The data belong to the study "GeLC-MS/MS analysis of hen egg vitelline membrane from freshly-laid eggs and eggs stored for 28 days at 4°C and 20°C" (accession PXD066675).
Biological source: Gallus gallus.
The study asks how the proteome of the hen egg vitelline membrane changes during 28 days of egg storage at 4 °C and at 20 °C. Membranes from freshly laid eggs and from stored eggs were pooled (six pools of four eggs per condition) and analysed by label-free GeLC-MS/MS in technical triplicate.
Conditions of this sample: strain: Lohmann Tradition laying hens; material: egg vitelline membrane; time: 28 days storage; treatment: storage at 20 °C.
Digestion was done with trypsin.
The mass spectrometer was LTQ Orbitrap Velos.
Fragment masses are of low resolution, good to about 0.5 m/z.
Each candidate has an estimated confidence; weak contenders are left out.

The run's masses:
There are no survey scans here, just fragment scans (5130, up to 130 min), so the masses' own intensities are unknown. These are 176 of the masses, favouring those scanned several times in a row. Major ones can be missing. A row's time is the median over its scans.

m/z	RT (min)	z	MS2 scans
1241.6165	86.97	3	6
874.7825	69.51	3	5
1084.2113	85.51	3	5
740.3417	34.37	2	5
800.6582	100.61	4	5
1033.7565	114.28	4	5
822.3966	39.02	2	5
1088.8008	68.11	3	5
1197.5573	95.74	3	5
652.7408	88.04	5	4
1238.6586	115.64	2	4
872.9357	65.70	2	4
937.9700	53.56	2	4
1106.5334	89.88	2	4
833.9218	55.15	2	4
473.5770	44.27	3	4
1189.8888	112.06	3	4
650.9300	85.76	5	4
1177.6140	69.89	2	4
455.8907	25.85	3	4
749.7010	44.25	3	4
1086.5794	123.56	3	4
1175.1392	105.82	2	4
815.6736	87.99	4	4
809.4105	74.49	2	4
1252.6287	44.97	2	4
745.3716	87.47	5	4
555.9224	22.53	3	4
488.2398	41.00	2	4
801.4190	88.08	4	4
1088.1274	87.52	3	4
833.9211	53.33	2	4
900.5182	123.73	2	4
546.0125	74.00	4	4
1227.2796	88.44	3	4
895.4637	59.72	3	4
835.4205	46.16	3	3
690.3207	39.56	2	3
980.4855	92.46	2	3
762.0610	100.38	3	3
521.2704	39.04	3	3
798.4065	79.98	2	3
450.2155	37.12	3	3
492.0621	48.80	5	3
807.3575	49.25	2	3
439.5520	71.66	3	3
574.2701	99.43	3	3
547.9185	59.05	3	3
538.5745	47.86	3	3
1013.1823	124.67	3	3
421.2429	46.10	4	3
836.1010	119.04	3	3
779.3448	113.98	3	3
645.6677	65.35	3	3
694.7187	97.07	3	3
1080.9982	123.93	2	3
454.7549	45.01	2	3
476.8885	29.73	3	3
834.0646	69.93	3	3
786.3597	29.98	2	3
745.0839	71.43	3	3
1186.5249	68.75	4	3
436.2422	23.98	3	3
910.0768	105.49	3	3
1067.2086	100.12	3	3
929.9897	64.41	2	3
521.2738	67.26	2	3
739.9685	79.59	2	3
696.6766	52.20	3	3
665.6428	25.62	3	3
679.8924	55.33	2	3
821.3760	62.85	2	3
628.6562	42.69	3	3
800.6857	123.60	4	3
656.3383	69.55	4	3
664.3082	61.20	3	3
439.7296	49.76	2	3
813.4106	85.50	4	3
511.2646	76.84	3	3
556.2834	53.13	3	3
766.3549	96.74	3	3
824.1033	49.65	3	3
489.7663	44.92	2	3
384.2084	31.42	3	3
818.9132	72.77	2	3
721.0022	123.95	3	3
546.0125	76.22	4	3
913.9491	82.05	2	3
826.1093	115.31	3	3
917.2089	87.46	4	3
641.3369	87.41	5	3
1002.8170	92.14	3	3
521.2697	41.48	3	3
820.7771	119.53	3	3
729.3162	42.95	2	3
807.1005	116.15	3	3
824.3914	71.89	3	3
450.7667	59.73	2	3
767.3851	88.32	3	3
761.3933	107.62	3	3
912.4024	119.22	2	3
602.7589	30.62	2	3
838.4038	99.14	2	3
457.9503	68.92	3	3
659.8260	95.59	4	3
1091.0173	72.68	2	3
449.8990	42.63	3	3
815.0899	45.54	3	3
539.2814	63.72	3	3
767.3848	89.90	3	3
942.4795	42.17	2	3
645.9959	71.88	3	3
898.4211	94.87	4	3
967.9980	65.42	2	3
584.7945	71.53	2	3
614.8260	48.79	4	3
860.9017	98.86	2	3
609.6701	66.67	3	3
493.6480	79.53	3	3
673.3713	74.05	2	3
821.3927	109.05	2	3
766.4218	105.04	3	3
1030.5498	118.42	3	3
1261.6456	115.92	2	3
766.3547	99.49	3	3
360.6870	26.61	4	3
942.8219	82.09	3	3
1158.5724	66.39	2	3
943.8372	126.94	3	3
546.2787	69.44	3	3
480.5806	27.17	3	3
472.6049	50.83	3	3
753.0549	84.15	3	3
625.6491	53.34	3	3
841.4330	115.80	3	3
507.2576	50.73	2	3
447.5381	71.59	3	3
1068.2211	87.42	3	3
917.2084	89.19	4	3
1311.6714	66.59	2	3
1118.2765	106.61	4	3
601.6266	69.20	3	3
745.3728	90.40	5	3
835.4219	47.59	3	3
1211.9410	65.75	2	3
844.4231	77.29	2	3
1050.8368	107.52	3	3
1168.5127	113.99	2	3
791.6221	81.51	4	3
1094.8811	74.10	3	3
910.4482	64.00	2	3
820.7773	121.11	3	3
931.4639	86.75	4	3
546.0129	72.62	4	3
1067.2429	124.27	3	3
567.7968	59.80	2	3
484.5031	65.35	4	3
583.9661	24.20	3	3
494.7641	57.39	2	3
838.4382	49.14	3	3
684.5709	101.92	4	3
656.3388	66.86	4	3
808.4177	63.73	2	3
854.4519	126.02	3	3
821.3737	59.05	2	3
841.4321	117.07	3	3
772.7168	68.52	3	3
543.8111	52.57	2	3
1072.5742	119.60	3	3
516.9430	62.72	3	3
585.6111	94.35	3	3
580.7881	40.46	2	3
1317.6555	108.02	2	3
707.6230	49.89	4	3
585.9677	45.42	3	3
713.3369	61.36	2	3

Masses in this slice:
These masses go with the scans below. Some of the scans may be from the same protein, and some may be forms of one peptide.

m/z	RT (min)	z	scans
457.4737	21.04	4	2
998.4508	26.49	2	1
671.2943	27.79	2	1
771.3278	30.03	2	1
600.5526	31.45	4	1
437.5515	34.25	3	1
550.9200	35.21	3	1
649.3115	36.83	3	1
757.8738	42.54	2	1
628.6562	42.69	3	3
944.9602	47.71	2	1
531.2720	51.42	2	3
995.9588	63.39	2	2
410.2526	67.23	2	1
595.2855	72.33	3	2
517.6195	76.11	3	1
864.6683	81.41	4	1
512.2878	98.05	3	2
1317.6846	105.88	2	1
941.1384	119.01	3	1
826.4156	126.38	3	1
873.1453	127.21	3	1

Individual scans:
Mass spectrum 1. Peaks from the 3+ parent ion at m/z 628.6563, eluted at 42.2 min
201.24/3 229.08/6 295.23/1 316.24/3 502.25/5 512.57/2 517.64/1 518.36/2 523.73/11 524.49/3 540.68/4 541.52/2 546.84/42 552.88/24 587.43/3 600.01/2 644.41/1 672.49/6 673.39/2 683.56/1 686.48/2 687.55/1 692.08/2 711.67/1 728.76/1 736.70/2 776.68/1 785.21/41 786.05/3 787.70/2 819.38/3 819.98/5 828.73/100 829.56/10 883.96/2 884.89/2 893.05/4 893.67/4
Putative peptide: VESPQGLRDDTALNNVR, 99%
Source protein: Vitelline membrane outer layer protein 1 (VMO1, P41366)
Labelled peaks: a2 (201.24), b2 (229.08), b3 (316.24), y4 (502.25), y14³⁺ (523.73), y15-H2O³⁺ (546.84), y15³⁺ (552.88), y10²⁺ (587.43), b11²⁺ (600.01), y12²⁺ (672.49), y6 (686.48), y6 isotope (687.55), y13²⁺ (736.70), y14²⁺ (785.21), y15²⁺ (828.73), y16²⁺ (893.05)

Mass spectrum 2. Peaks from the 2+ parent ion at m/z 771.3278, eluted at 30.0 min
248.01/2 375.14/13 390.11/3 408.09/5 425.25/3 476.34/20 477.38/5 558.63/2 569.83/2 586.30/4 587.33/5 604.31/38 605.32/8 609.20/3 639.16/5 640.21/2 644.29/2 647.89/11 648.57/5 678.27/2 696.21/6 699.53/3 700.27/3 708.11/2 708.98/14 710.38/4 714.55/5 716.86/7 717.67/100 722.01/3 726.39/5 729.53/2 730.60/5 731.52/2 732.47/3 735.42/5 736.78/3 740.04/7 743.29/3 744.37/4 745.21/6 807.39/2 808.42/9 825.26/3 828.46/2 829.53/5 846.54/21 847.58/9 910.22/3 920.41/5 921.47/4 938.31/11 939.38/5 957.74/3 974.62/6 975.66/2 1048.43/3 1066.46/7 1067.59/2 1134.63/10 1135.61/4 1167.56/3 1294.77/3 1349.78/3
Putative peptide: C[+57.0215]SC[+57.0215]C[+57.0215]QEIQTSIR, 99%
Source protein: Mucin-5AC (A0A8V1A049)
Labelled peaks: y3 (375.14), b3-H2O (390.11), b3 (408.09), y4 (476.34), y4 isotope (477.38), y5-H2O (586.30), y5-NH3 (587.33), y5 (604.31), y5 isotope (605.32), y10²⁺ (647.89), b5-H2O (678.27), b5 (696.21), y6-H2O (699.53), y6 (717.67), b6-H2O (807.39), b6 (825.26), y7-H2O (828.46), y7-NH3 (829.53), y7 (846.54), y7 isotope (847.58), b7-H2O (920.41), b7 (938.31), b7 isotope (939.38), y8 (974.62), y8 isotope (975.66), b8-H2O (1048.43), b8 (1066.46), b8 isotope (1067.59), y9 (1134.63), y9 isotope (1135.61), b9 (1167.56), y10 (1294.77)

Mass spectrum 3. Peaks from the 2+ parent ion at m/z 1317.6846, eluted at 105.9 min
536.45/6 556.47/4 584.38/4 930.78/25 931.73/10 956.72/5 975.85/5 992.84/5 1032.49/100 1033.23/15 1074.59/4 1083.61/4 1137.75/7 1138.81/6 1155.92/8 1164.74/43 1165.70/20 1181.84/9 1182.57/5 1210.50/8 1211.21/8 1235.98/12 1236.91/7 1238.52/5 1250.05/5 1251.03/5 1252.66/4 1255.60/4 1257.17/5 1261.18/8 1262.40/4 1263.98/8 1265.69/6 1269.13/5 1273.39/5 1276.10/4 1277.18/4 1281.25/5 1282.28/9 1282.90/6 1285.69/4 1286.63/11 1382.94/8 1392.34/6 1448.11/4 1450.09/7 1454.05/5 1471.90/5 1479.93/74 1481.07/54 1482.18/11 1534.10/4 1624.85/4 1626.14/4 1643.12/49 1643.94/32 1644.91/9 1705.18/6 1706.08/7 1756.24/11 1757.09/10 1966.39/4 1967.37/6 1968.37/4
Putative peptide: NTGPTTPPLIYPFAPHPEELSLSR, 90%
Source protein: Ig-like domain-containing protein (A0A8V0XLK0)
Labelled peaks: y8 (930.78), y8 isotope (931.73), b10-NH3 (975.85), b10 (992.84), y18²⁺ (1032.49), b11-H2O (1137.75), b11 (1155.92), y10 (1164.74), y10 isotope (1165.70), y21²⁺ (1181.84), y22²⁺ (1210.50), y11 (1235.98), y11 isotope (1236.91), y12 (1382.94), b14-NH3 (1454.05), y13 (1479.93), y13 isotope (1481.07), y14-NH3 (1626.14), y14 (1643.12), y14 isotope (1643.94), b16 (1705.18), b16 isotope (1706.08), y15 (1756.24), y15 isotope (1757.09), y17 (1966.39)

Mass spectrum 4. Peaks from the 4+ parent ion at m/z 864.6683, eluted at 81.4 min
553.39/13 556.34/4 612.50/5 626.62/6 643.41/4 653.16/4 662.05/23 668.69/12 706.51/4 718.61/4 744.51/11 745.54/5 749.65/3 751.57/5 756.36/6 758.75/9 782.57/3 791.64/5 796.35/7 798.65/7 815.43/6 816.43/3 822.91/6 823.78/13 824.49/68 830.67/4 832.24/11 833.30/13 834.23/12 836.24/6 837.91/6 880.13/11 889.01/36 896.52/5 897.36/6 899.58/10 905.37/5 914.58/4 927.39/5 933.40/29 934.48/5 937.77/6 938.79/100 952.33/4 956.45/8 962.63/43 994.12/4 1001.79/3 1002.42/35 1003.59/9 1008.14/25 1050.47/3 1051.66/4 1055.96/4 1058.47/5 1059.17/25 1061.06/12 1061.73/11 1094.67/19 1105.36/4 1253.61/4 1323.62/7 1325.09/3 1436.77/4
Putative peptide: QFC[+57.0215]HSGYANGFALKVEPSQFGRDDTALNGIR, 90%
Source protein: Vitelline membrane outer layer protein 1 (VMO1, P41366)
Labelled peaks: y6 (643.41), y18³⁺ (668.69), y7 (744.51), y7 isotope (745.54), y15²⁺ (823.78), b8-H2O (933.40), b8-H2O isotope (934.48), b25³⁺ (938.79), y18²⁺ (1002.42), y19²⁺ (1058.47), y29³⁺ (1061.06), b19²⁺ (1061.73), b12-NH3 (1323.62)

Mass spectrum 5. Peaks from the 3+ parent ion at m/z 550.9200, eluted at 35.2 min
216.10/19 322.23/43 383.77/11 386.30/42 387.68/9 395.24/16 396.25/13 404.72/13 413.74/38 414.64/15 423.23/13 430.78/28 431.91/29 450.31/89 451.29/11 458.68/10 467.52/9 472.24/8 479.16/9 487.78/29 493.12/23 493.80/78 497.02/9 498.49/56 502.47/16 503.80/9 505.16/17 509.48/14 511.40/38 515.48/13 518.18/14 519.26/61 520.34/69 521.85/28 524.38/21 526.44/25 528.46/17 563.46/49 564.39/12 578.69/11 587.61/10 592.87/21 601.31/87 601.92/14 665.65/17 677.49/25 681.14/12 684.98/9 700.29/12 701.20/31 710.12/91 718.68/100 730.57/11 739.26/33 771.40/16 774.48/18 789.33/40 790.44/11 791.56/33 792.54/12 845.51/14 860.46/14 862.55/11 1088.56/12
Putative peptide: SQGGGDDTAANNIQFR, 99%
Source protein: Vitelline membrane outer layer protein 1 (VMO1, P41366)
Labelled peaks: y2 (322.23), b9-H2O²⁺ (386.30), b9²⁺ (395.24), b10²⁺ (430.78), y7²⁺ (431.91), y3 (450.31), y3 isotope (451.29), y8²⁺ (467.52), b11²⁺ (487.78), y9²⁺ (518.18), y4 (563.46), y4 isotope (564.39), b13²⁺ (601.31), b14²⁺ (665.65), y5 (677.49), y14²⁺ (718.68), b15²⁺ (739.26), b9-H2O (771.40), y6-NH3 (774.48), b9 (789.33), b9 isotope (790.44), y6 (791.56), y6 isotope (792.54), y7-NH3 (845.51), b10 (860.46), y7 (862.55), b12 (1088.56)

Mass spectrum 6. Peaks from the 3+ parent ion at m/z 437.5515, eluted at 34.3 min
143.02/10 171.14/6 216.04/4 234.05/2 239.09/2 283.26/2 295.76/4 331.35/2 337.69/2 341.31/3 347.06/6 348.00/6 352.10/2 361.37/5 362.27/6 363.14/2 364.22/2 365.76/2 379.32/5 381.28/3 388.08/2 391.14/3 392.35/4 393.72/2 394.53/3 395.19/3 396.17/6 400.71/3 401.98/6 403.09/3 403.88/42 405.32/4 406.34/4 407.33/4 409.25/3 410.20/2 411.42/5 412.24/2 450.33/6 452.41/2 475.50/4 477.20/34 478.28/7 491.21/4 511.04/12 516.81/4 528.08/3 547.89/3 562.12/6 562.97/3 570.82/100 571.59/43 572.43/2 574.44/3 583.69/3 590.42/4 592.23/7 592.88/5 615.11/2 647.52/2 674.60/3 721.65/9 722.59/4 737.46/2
Putative peptide: GIC[+57.0215]KDFLDSKQ, 95%
Source protein: Cochlin (COCH, O42163)
Labelled peaks: b2 (171.14), y5²⁺ (295.76), y3 (362.27), y4 (477.20), y4 isotope (478.28), y9²⁺ (570.82), y5 (590.42), y6 (737.46)

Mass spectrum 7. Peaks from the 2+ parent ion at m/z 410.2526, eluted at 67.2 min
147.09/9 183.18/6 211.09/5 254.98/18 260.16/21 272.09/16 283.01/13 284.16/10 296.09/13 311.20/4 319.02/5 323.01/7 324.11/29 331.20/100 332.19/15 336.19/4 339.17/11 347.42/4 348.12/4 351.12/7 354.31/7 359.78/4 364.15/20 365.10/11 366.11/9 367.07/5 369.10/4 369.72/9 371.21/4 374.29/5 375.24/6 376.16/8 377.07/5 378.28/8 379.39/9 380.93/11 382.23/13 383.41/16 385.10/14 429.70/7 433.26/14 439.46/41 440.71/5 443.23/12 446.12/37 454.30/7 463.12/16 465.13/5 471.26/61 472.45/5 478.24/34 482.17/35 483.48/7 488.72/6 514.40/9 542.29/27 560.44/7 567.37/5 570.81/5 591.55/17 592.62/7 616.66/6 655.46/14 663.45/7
Putative peptide: EVLFAIK, 99%
Source protein: Cochlin (COCH, O42163)
Labelled peaks: y1 (147.09), b2-H2O (211.09), y2 (260.16), b3-H2O (324.11), y3 (331.20), b4-H2O (471.26), b4-H2O isotope (472.45), y4 (478.24), b5-H2O (542.29), b5 (560.44), y5 (591.55), y5 isotope (592.62), b6-H2O (655.46)

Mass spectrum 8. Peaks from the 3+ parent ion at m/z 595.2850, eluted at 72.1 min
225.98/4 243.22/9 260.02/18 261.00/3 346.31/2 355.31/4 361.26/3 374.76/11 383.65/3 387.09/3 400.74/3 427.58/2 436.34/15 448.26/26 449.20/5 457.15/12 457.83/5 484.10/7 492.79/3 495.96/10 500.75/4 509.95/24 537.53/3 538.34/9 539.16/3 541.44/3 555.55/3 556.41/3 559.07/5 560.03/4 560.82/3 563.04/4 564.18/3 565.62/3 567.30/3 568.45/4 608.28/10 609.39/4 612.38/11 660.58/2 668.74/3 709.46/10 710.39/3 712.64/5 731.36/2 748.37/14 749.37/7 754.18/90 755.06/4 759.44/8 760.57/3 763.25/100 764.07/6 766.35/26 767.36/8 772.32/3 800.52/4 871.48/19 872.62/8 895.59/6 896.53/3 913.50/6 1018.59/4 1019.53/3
Putative peptide: VC[+57.0215]PKPFAAFGTC[+57.0215]SWR, 99%
Source protein: Gallinacin-11 (GAL11, Q6IV20)
Labelled peaks: b4²⁺ (243.22), b2 (260.02), y2 (361.26), b7²⁺ (400.74), b8²⁺ (436.34), y3 (448.26), y3 isotope (449.20), y7²⁺ (457.15), y8²⁺ (492.79), b9²⁺ (509.95), b10²⁺ (538.34), y4 (608.28), y4 isotope (609.39), y5 (709.46), y5 isotope (710.39), y6-H2O (748.37), y13-H2O²⁺ (754.18), y13²⁺ (763.25), y6 (766.35), y6 isotope (767.36), b7 (800.52), b8 (871.48), b8 isotope (872.62), y7 (913.50), b9 (1018.59), b9 isotope (1019.53)

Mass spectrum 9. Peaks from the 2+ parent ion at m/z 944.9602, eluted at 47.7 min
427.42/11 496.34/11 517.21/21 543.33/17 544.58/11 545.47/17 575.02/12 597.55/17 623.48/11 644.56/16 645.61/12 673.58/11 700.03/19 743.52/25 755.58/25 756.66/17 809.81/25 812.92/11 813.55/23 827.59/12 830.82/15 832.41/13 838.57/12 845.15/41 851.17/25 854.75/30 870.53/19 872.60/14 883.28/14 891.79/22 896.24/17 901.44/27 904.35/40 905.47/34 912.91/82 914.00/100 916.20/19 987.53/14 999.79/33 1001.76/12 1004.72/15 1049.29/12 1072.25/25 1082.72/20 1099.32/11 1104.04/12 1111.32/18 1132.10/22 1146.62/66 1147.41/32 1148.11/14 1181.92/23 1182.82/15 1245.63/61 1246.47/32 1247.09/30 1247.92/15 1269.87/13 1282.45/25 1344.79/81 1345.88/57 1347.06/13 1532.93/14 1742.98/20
Putative peptide: AEAC[+57.0215]IVVM[+15.9949]EDGTTHVLK, 99%
Source protein: Mucin-5AC (A0A8V1A049)
Labelled peaks: y4 (496.34), b5 (545.47), y5 (597.55), y11²⁺ (623.48), b7 (743.52), y7 (755.58), y15²⁺ (845.15), y8 (870.53), y9 (999.79), y10 (1146.62), y11 (1245.63), y11 isotope (1246.47), y12 (1344.79), y12 isotope (1345.88), b16 (1742.98)

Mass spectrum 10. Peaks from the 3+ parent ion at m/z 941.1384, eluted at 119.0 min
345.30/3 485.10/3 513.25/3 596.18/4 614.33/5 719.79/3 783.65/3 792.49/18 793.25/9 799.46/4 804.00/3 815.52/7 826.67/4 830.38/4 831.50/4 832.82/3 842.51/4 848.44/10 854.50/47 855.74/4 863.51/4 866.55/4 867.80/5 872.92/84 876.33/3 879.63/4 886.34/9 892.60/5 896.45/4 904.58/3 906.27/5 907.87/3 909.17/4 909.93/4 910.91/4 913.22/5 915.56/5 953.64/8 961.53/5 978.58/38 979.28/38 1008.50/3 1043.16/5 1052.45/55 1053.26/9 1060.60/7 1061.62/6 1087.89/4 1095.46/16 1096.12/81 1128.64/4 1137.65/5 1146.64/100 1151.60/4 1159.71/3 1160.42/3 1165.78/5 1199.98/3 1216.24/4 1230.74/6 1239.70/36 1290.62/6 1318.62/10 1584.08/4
Putative peptide: WGTWTSFLVC[+57.0215]PTGYLVSFSLRSEK, 90%
Source protein: Vitelline membrane outer layer protein 1 (VMO1, P41366)
Labelled peaks: b4-H2O (513.25), y14²⁺ (792.49), y7-H2O or b7-H2O (848.44), y15²⁺ (872.92), y8 (953.64), b8-H2O (961.53), y17²⁺ or b17²⁺ (978.58), y9 or y18²⁺ (1052.45), b9-H2O (1060.60), b9-H2O isotope (1061.62), b19²⁺ or y19²⁺ (1095.46), y10 (1165.78), y23²⁺ or b11-NH3 (1318.62)

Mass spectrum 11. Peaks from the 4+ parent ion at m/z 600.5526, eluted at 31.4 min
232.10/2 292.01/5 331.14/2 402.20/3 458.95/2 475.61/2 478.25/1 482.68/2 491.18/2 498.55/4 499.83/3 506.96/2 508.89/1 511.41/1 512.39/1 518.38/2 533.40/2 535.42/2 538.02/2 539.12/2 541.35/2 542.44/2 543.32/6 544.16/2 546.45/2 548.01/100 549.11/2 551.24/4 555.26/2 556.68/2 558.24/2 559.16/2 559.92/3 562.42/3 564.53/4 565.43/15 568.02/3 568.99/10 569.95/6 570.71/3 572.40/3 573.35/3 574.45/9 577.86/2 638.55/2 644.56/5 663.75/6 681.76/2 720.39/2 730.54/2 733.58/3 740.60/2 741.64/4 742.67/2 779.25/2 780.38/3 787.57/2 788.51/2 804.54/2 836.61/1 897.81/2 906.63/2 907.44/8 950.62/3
Putative peptide: no peptide assigned

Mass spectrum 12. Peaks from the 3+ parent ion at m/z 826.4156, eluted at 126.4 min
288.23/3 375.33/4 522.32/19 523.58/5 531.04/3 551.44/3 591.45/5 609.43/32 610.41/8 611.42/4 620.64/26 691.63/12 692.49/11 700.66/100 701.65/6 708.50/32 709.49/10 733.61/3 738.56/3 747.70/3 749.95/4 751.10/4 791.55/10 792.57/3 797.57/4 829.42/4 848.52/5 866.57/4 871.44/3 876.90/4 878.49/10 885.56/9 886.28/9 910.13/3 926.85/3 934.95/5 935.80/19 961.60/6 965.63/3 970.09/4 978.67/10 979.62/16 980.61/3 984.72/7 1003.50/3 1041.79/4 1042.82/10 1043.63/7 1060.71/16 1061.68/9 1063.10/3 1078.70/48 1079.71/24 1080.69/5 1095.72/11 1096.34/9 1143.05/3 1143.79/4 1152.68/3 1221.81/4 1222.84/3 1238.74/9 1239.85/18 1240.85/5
Against scan 10, the neutral mass is about 344.17 Da lighter. Moved by the same mass, divided by the ion's charge: scan 10's y8 to 609.43 (y5 here), y14²⁺ to 620.64 (y11²⁺ here), y15²⁺ to 700.66 (y12²⁺ here).
Putative peptide: WGTWTSFLVC[+57.0215]PTGYLVSFSLR, 99%
Source protein: Vitelline membrane outer layer protein 1 (VMO1, P41366)
Labelled peaks: y3 (375.33), y4 (522.32), y5-H2O (591.45), y5 (609.43), y5 isotope (610.41), y11²⁺ (620.64), y12-H2O²⁺ or y6-NH3 (691.63), y12²⁺ (700.66), y6 (708.50), y6 isotope (709.49), b13-H2O²⁺ (738.56), y13²⁺ (749.95), y14-H2O²⁺ (797.57), b7-H2O (848.52), b7 (866.57), b15²⁺ (885.56), b8-H2O (961.60), b17²⁺ (978.67), b8 (979.62), b8 isotope (980.61), y8 (984.72), y9 (1041.79), b9-H2O (1060.71), b9-H2O isotope (1061.68), b9 (1078.70), b9 isotope (1079.71), b19²⁺ (1095.72), y11-H2O (1221.81), y11-H2O isotope (1222.84), b10 (1238.74), y11 (1239.85), y11 isotope (1240.85)

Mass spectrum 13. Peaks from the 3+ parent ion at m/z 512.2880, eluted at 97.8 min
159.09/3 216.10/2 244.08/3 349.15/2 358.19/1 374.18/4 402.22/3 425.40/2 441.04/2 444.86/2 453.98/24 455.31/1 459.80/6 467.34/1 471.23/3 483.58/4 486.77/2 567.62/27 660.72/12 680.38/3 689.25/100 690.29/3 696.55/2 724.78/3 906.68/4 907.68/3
Putative peptide: SAGWNIPIGTLLHR, 50%; or SAGWNIPIGTLIHR, 50%
Mass alone cannot separate the I and L versions.
Source protein: Ovotransferrin (P02789)
Labelled peaks, taking the likeliest candidate: b3 (216.10), a4 (374.18), b4 (402.22), y3 (425.40), y8-H2O²⁺ (444.86), y8²⁺ (453.98), y12³⁺ (459.80), y13³⁺ (483.58), y10²⁺ (567.62), y11²⁺ (660.72), y12²⁺ (689.25), y6 (696.55), y13²⁺ (724.78), y8 (906.68), y8 isotope (907.68)

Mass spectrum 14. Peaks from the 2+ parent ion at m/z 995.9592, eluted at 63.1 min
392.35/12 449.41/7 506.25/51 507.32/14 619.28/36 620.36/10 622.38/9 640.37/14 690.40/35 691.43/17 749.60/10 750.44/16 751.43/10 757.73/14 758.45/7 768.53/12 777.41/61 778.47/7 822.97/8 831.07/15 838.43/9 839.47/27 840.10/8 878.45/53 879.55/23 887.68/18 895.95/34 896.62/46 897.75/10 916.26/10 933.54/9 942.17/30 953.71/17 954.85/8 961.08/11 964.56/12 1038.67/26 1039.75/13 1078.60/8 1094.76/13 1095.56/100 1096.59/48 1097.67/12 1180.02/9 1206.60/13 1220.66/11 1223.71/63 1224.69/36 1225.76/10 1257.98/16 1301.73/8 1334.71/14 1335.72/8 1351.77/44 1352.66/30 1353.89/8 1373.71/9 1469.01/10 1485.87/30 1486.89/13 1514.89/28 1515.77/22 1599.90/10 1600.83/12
Putative peptide: VTLYYQQGC[+57.0215]TSALNC[+57.0215]GR, 99%
Source protein: HEP21 secreted LY6/PLAUR domain containing, MHCB region (HEP21, E6N1V2)
Labelled peaks: y3 (392.35), a4 (449.41), y4 (506.25), y4 isotope (507.32), y5 (619.28), y5 isotope (620.36), b5-H2O (622.38), b5 (640.37), y6 (690.40), y6 isotope (691.43), b6-H2O (750.44), b6 (768.53), y7 (777.41), y7 isotope (778.47), y14²⁺ (839.47), y8 (878.45), y15²⁺ (895.95), b7 (896.62), b7 isotope (897.75), b8 (953.71), b8 isotope (954.85), y9 (1038.67), y9 isotope (1039.75), y10-NH3 (1078.60), y10 (1095.56), y10 isotope (1096.59), y11-NH3 (1206.60), y11 (1223.71), y11 isotope (1224.69), b11 (1301.73), y12-NH3 (1334.71), y12-NH3 isotope (1335.72), y12 (1351.77), y12 isotope (1352.66), b13 (1485.87), b13 isotope (1486.89), y13 (1514.89), y13 isotope (1515.77), b14 (1599.90)

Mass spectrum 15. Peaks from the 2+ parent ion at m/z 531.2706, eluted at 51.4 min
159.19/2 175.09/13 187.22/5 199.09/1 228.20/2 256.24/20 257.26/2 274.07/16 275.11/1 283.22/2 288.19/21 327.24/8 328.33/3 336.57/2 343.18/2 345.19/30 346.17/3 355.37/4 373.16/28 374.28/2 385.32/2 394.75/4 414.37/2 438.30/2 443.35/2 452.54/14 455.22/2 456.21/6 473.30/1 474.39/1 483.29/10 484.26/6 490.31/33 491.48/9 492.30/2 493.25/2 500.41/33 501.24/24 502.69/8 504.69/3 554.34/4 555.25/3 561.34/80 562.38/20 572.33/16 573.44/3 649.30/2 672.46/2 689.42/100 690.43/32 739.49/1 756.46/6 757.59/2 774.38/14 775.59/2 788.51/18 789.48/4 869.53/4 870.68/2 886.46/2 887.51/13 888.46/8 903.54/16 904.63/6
Putative peptide: not identified

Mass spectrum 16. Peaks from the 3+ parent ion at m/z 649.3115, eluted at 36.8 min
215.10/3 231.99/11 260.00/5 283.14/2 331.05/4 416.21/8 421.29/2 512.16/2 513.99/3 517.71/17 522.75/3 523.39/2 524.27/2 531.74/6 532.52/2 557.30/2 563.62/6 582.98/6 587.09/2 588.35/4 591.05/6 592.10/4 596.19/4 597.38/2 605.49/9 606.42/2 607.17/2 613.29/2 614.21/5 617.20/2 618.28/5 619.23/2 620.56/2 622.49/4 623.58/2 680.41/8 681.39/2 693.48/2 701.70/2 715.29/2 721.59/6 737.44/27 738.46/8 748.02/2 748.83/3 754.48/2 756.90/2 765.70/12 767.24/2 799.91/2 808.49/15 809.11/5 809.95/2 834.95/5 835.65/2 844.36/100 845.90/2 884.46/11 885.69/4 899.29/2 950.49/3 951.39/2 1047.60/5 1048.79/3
Putative peptide: C[+57.0215]VASSHEKYFGYTGALR, 99%
Source protein: Ovotransferrin (P02789)
Labelled peaks: b2 (260.00), b3 (331.05), y4 (416.21), b9²⁺ (531.74), y10²⁺ (588.35), b10²⁺ (605.49), y6 (680.41), y6 isotope (681.39), y12²⁺ (721.59), y7 (737.44), y7 isotope (738.46), b13²⁺ (765.70), y14²⁺ (808.49), y15-H2O²⁺ (834.95), y15²⁺ (844.36), y8 (884.46), y9 (1047.60), y9 isotope (1048.79)

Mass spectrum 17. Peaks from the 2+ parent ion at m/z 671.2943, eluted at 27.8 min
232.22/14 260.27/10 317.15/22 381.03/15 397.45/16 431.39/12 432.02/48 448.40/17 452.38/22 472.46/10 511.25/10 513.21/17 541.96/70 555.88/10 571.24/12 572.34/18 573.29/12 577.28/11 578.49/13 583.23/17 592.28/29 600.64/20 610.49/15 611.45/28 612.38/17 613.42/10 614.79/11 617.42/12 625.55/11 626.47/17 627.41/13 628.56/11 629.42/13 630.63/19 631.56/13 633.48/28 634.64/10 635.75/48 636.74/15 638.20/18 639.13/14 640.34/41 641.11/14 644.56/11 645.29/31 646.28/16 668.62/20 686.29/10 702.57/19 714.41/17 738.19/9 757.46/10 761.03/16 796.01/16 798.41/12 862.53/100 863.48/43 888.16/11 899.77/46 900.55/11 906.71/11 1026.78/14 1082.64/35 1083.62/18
Putative peptide: C[+57.0215]VGYH[+57.0215]GYC[+57.0215]IR, 70%
Source protein: Gallinacin-11 (GAL11, Q6IV20), if the peptide is right
Labelled peaks: a2 (232.22), b2 (260.27), b3 (317.15), y3-NH3 (431.39), y6²⁺ (432.02), y3 (448.40), a4 (452.38), y8²⁺ (541.96), y4 (611.45), y6 (862.53), y6 isotope (863.48), y8 (1082.64), y8 isotope (1083.62)

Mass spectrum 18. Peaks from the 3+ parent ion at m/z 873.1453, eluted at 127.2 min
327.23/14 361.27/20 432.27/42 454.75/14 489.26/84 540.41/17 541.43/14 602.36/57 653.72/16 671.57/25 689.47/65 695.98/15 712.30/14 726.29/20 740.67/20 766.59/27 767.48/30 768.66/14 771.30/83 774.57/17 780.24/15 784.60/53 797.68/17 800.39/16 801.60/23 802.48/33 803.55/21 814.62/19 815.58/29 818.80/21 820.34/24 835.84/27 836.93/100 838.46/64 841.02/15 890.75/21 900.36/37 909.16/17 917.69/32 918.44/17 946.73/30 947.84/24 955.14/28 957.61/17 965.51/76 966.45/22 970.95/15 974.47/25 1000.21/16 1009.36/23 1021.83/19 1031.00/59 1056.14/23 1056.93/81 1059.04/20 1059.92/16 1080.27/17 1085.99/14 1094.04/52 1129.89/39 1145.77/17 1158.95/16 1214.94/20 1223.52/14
Putative peptide: TATANVLLSPFSLATALSGLSLGAGER, 99%
Source protein: Serpin family F member 1 (SERPINF1, A0A8V1AK00)
Labelled peaks: b4-H2O (327.23), y3 (361.27), y4 (432.27), y5 (489.26), b6-H2O (540.41), y6 (602.36), y7 (689.47), b8-NH3 (767.48), b8-NH3 isotope (768.66), b16²⁺ (780.24), b8 (784.60), y8 (802.48), y8 isotope (803.55), b17²⁺ (836.93), y19²⁺ (917.69), b20²⁺ (965.51), y21-H2O²⁺ (1021.83), y21²⁺ (1031.00), b22-H2O²⁺ (1056.14), y22²⁺ (1080.27), b23²⁺ (1094.04), y25²⁺ (1223.52)

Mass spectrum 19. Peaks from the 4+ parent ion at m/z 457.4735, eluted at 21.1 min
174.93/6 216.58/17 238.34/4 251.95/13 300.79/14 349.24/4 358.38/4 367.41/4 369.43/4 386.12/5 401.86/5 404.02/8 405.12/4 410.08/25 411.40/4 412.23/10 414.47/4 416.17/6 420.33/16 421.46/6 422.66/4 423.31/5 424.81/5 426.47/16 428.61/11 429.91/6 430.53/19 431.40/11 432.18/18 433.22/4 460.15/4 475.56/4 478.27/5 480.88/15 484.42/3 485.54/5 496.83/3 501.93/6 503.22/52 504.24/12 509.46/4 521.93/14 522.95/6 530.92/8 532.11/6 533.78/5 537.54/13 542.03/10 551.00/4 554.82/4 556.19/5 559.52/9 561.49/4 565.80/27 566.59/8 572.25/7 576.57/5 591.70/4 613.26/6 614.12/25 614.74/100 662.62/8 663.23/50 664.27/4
Putative peptide: RQM[+15.9949]APPGLVQSSC[+57.0215]HSR, 98%
Source protein: Long intergenic non-protein coding RNA 954 (LINC00954, A0A8V0XAA5)
Labelled peaks: b3²⁺ (216.58), b5²⁺ (300.79), y11³⁺ (410.08), b3 (432.18), b3 isotope (433.22), y8²⁺ (480.88), b4 (503.22), b4 isotope (504.24), y9²⁺ (537.54), y10²⁺ (565.80), y11²⁺ (614.74), y12²⁺ (663.23)

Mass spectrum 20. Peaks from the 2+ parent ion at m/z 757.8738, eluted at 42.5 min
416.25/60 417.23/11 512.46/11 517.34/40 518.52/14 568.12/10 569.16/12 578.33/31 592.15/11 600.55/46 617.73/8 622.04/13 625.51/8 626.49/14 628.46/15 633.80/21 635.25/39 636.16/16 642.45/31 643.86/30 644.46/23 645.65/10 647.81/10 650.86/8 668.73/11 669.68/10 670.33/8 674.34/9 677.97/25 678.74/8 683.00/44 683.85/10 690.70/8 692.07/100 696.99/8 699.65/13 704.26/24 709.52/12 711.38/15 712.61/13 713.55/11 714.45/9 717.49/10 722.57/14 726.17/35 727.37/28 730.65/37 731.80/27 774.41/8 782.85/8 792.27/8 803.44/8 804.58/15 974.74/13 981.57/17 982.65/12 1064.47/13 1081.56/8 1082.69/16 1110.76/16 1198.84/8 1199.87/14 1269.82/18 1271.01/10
Putative peptide: VESPQGLRDDTALN, 99%
Source protein: Vitelline membrane outer layer protein 1 (VMO1, P41366)
Labelled peaks: y11²⁺ (600.55), y12²⁺ (643.86), b13²⁺ (692.07), b7 (711.38), y7 (804.58), y9 (974.74), b11 (1198.84), y11 (1199.87), b12 (1269.82), b12 isotope (1271.01)

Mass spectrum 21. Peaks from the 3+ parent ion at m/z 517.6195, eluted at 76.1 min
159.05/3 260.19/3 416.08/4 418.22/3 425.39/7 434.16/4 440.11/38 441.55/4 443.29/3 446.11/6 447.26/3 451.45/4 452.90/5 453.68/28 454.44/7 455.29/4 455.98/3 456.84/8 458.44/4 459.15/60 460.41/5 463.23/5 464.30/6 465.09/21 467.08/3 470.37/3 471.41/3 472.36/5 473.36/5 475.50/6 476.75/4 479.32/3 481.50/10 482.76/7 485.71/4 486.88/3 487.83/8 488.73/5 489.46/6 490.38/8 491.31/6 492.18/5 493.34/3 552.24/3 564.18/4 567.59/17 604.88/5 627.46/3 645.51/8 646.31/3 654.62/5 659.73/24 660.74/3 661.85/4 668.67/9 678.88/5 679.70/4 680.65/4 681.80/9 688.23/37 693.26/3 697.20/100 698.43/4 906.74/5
Putative peptide: SAGW[+15.9949]NIPIGTLLHR, 15%; or SAGW[+15.9949]NIPIGTLIHR, 15%
Mass alone cannot separate the I and L versions.
Source protein: Ovotransferrin (P02789), if the peptide is right
Labelled peaks, taking the likeliest candidate: b2 (159.05), b4 (418.22), y3 (425.39), y11-H2O³⁺ (440.11), y8²⁺ (453.68), y12-H2O³⁺ (459.15), y12³⁺ (465.09), y10²⁺ (567.59), y11-H2O²⁺ or y11-NH3²⁺ (659.73), y11²⁺ (668.67), y12²⁺ (697.20)

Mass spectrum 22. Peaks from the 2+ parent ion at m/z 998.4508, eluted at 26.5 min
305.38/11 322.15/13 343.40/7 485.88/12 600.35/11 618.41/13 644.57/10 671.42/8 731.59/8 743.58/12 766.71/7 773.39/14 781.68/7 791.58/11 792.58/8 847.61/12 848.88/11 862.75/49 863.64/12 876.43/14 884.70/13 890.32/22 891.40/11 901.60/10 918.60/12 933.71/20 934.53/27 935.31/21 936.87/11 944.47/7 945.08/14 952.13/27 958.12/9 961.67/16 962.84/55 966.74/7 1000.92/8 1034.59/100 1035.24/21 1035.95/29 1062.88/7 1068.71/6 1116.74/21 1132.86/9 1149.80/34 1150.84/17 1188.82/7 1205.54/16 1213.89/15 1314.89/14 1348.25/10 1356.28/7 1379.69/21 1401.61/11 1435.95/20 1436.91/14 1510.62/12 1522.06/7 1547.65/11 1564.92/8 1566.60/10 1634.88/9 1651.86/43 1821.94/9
Compared with scan 5, this peptide measures about 345.15 Da heavier. Shared peaks include scan 5's y2, y6 and y7. Shifted by that mass: that scan's b10 to 1205.54 (b13 here).
Putative peptide: SEKSQ[+0.9840]GGGDDTAANNIQFR, 65%; or SEKSQGGGDDTAANNIQ[+0.9840]FR, 10%
Positional isomers that this scan does not fully resolve.
Source protein: Vitelline membrane outer layer protein 1 (VMO1, P41366), if the peptide is right
Labelled peaks, taking the likeliest candidate: y2-NH3 (305.38), y2 (322.15), b6-H2O (600.35), b6 (618.41), y6 (791.58), b9 (847.61), y7 (862.75), y7 isotope (863.64), y8 (933.71), a10 (934.53), b10-H2O (944.47), b10 (962.84), y9 (1034.59), b12-H2O (1116.74), y10 (1149.80), y10 isotope (1150.84), b13-NH3 (1188.82), b13 (1205.54), y14 (1435.95), y14 isotope (1436.91), y15 (1564.92), y16-NH3 (1634.88), y16 (1651.86), b18 (1821.94)

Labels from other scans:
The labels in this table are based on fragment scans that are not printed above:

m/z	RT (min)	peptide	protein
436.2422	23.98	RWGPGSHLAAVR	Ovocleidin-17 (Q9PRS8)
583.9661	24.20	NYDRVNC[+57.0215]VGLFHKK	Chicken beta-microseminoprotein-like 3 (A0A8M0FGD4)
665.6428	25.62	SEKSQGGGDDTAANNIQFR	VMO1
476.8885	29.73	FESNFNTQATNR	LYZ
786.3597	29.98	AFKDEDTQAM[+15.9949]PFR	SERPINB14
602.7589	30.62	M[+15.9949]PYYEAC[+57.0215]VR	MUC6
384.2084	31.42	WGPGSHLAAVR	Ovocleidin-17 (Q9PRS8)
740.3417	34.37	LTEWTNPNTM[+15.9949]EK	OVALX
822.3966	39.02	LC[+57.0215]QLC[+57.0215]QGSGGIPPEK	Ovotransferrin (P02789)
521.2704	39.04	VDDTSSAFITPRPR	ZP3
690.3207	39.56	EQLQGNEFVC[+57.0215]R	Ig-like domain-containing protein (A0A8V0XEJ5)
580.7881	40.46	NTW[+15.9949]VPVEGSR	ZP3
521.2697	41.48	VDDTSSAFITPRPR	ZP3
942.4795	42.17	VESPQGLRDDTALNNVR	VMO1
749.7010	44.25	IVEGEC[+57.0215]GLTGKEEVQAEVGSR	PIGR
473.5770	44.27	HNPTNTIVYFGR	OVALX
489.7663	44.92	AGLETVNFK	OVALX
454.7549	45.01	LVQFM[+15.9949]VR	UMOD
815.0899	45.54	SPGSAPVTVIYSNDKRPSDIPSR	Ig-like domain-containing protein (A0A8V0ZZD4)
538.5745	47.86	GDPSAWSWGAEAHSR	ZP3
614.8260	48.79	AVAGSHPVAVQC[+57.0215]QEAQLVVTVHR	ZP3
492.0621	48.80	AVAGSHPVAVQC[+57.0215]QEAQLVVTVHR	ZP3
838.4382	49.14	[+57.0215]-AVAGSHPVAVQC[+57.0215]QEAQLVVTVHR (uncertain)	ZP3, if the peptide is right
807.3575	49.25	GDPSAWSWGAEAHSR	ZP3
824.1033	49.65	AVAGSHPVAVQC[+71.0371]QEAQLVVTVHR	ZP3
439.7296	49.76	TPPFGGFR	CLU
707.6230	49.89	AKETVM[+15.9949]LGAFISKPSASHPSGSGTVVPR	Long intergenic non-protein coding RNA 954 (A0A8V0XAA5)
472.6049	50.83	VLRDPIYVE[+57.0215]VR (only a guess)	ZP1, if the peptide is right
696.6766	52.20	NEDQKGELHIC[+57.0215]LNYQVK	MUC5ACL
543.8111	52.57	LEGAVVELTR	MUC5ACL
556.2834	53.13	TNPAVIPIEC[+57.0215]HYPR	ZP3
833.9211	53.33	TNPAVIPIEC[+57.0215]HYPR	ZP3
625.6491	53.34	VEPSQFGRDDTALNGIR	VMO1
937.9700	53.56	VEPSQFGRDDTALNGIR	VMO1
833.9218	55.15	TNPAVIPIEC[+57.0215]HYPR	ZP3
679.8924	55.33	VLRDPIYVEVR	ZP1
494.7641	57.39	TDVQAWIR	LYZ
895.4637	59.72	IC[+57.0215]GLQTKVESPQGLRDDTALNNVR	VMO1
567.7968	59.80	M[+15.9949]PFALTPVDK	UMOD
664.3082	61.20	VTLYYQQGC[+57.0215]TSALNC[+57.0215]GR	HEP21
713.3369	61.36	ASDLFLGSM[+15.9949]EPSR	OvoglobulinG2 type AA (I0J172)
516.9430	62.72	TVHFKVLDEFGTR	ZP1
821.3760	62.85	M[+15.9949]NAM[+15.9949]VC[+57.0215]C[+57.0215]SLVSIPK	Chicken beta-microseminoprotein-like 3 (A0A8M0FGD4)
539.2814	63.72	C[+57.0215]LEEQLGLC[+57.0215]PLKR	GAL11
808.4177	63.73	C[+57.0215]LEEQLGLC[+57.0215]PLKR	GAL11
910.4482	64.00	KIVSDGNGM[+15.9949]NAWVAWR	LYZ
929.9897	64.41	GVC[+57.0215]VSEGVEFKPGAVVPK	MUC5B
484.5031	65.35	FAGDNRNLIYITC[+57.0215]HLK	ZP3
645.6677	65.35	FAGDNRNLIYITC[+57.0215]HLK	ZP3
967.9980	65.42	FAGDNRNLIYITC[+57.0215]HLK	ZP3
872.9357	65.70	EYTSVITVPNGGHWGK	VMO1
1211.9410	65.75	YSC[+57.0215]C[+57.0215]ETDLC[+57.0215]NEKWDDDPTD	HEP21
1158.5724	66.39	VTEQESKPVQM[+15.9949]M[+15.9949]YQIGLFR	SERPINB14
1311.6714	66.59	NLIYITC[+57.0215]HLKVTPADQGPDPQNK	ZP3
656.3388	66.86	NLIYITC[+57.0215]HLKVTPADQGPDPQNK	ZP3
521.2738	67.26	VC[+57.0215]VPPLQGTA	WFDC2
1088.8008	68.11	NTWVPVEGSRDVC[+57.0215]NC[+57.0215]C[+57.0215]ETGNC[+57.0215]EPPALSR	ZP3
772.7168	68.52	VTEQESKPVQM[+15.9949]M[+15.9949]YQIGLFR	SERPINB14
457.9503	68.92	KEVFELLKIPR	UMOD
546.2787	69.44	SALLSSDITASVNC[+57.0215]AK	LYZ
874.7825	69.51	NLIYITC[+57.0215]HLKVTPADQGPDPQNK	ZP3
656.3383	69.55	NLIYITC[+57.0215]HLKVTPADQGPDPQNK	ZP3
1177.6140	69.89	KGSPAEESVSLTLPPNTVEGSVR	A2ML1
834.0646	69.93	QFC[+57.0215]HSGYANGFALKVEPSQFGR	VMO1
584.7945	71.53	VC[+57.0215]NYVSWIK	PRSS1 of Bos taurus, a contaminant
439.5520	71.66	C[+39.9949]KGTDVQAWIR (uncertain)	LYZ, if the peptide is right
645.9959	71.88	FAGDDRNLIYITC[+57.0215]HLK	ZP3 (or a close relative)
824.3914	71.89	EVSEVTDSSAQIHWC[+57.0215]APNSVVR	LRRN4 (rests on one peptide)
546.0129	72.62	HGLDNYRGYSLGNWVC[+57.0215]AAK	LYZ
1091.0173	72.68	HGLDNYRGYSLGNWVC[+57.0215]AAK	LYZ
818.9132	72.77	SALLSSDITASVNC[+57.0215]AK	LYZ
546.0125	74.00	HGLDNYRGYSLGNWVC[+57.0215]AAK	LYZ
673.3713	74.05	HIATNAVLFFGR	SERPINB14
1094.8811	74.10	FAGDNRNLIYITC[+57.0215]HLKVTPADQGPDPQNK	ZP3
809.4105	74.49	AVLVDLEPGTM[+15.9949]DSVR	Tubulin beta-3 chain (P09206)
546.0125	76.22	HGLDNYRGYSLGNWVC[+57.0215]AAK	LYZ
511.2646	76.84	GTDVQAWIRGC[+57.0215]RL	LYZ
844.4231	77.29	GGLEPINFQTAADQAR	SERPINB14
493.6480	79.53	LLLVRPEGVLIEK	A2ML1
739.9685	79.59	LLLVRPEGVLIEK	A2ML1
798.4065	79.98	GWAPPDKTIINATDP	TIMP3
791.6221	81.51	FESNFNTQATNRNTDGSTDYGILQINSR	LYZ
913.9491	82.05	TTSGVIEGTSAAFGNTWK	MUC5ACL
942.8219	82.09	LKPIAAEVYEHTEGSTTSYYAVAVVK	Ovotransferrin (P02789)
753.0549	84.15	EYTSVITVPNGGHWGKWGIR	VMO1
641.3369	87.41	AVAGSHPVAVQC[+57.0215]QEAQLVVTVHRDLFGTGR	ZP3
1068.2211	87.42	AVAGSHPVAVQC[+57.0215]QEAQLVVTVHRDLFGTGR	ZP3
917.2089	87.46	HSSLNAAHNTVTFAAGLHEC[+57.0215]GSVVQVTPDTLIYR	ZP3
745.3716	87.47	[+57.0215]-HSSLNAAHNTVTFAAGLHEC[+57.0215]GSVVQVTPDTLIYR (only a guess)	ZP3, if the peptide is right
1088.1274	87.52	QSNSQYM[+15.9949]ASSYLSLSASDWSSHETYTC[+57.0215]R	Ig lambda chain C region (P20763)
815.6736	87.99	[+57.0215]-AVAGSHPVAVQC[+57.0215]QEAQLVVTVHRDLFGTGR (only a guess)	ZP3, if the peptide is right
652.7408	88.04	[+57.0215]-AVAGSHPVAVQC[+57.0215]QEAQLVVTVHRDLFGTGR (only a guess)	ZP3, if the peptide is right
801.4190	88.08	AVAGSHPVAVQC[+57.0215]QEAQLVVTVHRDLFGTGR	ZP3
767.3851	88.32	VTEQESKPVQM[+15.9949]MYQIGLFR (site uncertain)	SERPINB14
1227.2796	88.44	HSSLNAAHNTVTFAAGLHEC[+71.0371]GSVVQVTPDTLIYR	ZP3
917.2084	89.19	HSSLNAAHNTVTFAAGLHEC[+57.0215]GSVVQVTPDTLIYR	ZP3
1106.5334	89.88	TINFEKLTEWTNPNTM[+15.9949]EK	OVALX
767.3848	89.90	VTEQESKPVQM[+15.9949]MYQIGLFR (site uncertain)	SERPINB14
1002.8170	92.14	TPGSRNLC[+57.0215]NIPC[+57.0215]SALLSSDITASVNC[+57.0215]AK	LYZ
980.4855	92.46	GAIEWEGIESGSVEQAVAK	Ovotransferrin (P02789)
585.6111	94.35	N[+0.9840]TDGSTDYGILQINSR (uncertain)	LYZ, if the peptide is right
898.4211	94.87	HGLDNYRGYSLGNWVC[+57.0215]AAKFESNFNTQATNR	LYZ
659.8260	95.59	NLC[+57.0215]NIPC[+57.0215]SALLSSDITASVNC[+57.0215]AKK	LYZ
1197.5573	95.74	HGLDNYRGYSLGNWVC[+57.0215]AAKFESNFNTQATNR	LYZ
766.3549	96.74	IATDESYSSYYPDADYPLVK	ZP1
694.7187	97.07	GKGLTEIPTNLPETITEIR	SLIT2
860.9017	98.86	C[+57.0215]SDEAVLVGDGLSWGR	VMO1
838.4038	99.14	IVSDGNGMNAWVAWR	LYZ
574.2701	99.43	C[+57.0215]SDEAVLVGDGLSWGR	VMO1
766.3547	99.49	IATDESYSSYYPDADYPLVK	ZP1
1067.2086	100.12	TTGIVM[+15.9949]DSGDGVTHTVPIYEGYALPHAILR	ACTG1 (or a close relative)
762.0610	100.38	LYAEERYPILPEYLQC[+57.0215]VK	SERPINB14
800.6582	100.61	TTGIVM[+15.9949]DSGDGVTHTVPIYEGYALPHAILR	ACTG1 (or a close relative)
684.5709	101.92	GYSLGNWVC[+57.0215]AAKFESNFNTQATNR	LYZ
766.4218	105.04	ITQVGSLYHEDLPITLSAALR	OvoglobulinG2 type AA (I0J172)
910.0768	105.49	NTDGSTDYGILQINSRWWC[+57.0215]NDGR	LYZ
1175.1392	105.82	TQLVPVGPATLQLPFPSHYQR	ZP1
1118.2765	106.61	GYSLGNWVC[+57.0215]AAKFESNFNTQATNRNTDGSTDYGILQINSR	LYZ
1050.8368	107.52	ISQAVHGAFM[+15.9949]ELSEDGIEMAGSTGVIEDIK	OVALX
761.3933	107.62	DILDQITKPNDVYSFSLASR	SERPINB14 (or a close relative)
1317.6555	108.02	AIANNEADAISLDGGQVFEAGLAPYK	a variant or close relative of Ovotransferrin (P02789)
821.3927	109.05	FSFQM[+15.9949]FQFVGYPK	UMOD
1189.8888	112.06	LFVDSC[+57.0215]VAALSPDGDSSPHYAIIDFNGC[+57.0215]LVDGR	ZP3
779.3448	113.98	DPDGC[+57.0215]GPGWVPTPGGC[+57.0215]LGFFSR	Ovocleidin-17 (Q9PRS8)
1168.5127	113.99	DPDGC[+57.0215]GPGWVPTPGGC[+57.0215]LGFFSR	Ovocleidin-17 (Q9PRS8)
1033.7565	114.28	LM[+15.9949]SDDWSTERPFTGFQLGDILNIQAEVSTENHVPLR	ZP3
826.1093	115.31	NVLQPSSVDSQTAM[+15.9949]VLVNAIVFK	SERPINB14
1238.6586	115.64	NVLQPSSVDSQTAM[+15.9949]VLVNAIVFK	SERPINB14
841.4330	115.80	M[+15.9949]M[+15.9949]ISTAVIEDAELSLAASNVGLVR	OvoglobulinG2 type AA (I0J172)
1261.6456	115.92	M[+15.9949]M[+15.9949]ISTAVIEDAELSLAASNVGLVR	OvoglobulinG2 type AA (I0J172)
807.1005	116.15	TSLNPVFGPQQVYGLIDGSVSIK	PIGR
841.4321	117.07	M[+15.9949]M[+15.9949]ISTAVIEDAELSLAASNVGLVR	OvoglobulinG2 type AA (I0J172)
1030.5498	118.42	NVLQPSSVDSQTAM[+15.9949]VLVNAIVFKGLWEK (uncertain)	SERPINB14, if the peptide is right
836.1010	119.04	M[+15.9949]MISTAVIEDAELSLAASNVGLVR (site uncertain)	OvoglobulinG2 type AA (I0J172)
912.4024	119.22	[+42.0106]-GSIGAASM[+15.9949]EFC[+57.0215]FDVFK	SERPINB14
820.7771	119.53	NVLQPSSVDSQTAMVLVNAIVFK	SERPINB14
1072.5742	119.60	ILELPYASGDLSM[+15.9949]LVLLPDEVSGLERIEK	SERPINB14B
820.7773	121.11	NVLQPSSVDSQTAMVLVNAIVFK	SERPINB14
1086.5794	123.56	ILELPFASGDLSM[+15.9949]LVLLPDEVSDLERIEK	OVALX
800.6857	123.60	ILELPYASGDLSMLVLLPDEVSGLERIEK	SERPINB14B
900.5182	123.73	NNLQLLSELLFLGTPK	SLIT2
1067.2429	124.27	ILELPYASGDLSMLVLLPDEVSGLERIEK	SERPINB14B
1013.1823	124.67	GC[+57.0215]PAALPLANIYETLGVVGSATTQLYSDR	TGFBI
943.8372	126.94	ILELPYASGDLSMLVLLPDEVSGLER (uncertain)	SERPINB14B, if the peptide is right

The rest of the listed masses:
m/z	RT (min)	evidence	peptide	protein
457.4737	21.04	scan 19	RQM[+15.9949]APPGLVQSSC[+57.0215]HSR	Long intergenic non-protein coding RNA 954 (A0A8V0XAA5)
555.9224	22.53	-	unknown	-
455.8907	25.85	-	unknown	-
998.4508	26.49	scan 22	SEKSQ[+0.9840]GGGDDTAANNIQFR (uncertain)	VMO1, if the peptide is right
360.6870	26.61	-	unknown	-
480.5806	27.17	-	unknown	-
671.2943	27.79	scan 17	C[+57.0215]VGYH[+57.0215]GYC[+57.0215]IR (uncertain)	GAL11, if the peptide is right
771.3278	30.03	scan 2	C[+57.0215]SC[+57.0215]C[+57.0215]QEIQTSIR	Mucin-5AC (A0A8V1A049)
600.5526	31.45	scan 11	unknown	-
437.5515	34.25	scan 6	GIC[+57.0215]KDFLDSKQ	COCH
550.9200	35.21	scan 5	SQGGGDDTAANNIQFR	VMO1
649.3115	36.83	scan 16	C[+57.0215]VASSHEKYFGYTGALR	Ovotransferrin (P02789)
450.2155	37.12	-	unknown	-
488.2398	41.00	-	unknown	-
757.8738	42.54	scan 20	VESPQGLRDDTALN	VMO1
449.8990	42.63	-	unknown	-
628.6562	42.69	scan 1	VESPQGLRDDTALNNVR	VMO1
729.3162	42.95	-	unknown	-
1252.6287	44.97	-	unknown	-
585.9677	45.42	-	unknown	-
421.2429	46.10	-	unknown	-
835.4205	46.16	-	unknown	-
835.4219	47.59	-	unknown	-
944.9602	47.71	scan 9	AEAC[+57.0215]IVVM[+15.9949]EDGTTHVLK	Mucin-5AC (A0A8V1A049)
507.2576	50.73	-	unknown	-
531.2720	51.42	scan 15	unknown	-
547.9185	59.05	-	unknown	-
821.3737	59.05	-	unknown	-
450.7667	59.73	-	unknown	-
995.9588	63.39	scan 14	VTLYYQQGC[+57.0215]TSALNC[+57.0215]GR	HEP21
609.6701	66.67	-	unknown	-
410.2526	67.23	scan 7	EVLFAIK	COCH
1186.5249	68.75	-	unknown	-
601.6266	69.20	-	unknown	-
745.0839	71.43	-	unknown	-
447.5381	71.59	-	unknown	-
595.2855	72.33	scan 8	VC[+57.0215]PKPFAAFGTC[+57.0215]SWR	GAL11
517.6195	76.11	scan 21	SAGW[+15.9949]NIPIGTLLHR (only a guess)	Ovotransferrin (P02789), if the peptide is right
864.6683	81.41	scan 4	QFC[+57.0215]HSGYANGFALKVEPSQFGRDDTALNGIR	VMO1
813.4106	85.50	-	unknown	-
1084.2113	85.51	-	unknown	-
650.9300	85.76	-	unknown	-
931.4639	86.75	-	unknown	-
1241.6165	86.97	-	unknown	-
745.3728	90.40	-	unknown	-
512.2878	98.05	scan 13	SAGWNIPIGTLLHR (I or L uncertain)	Ovotransferrin (P02789)
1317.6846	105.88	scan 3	NTGPTTPPLIYPFAPHPEELSLSR	Ig-like domain-containing protein (A0A8V0XLK0)
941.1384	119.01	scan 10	WGTWTSFLVC[+57.0215]PTGYLVSFSLRSEK	VMO1
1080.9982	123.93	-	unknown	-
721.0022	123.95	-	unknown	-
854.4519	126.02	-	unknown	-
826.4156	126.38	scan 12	WGTWTSFLVC[+57.0215]PTGYLVSFSLR	VMO1
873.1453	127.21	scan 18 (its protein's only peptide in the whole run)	TATANVLLSPFSLATALSGLSLGAGER	SERPINF1 (rests on one peptide)

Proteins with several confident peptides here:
- Scans 1, 4, 5, 10, 12 and 20: 6 peptides of Vitelline membrane outer layer protein 1 (VMO1, P41366). These scans cover residues 44-74, 90-129 and 162-178 of its 183 residues. Scan 22 may belong here too.
- Scans 2 and 9: 2 peptides of Mucin-5AC (A0A8V1A049). These scans cover residues 705-721 and 830-841 of its 885 residues.
- Scans 6 and 7: 2 peptides of Cochlin (COCH, O42163). These scans cover residues 224-230 and 537-547 of its 547 residues.
- Scans 13 and 16: 2 peptides of Ovotransferrin (P02789). These scans cover residues 141-154 and 532-548 of its 705 residues. Scan 21 may belong here too.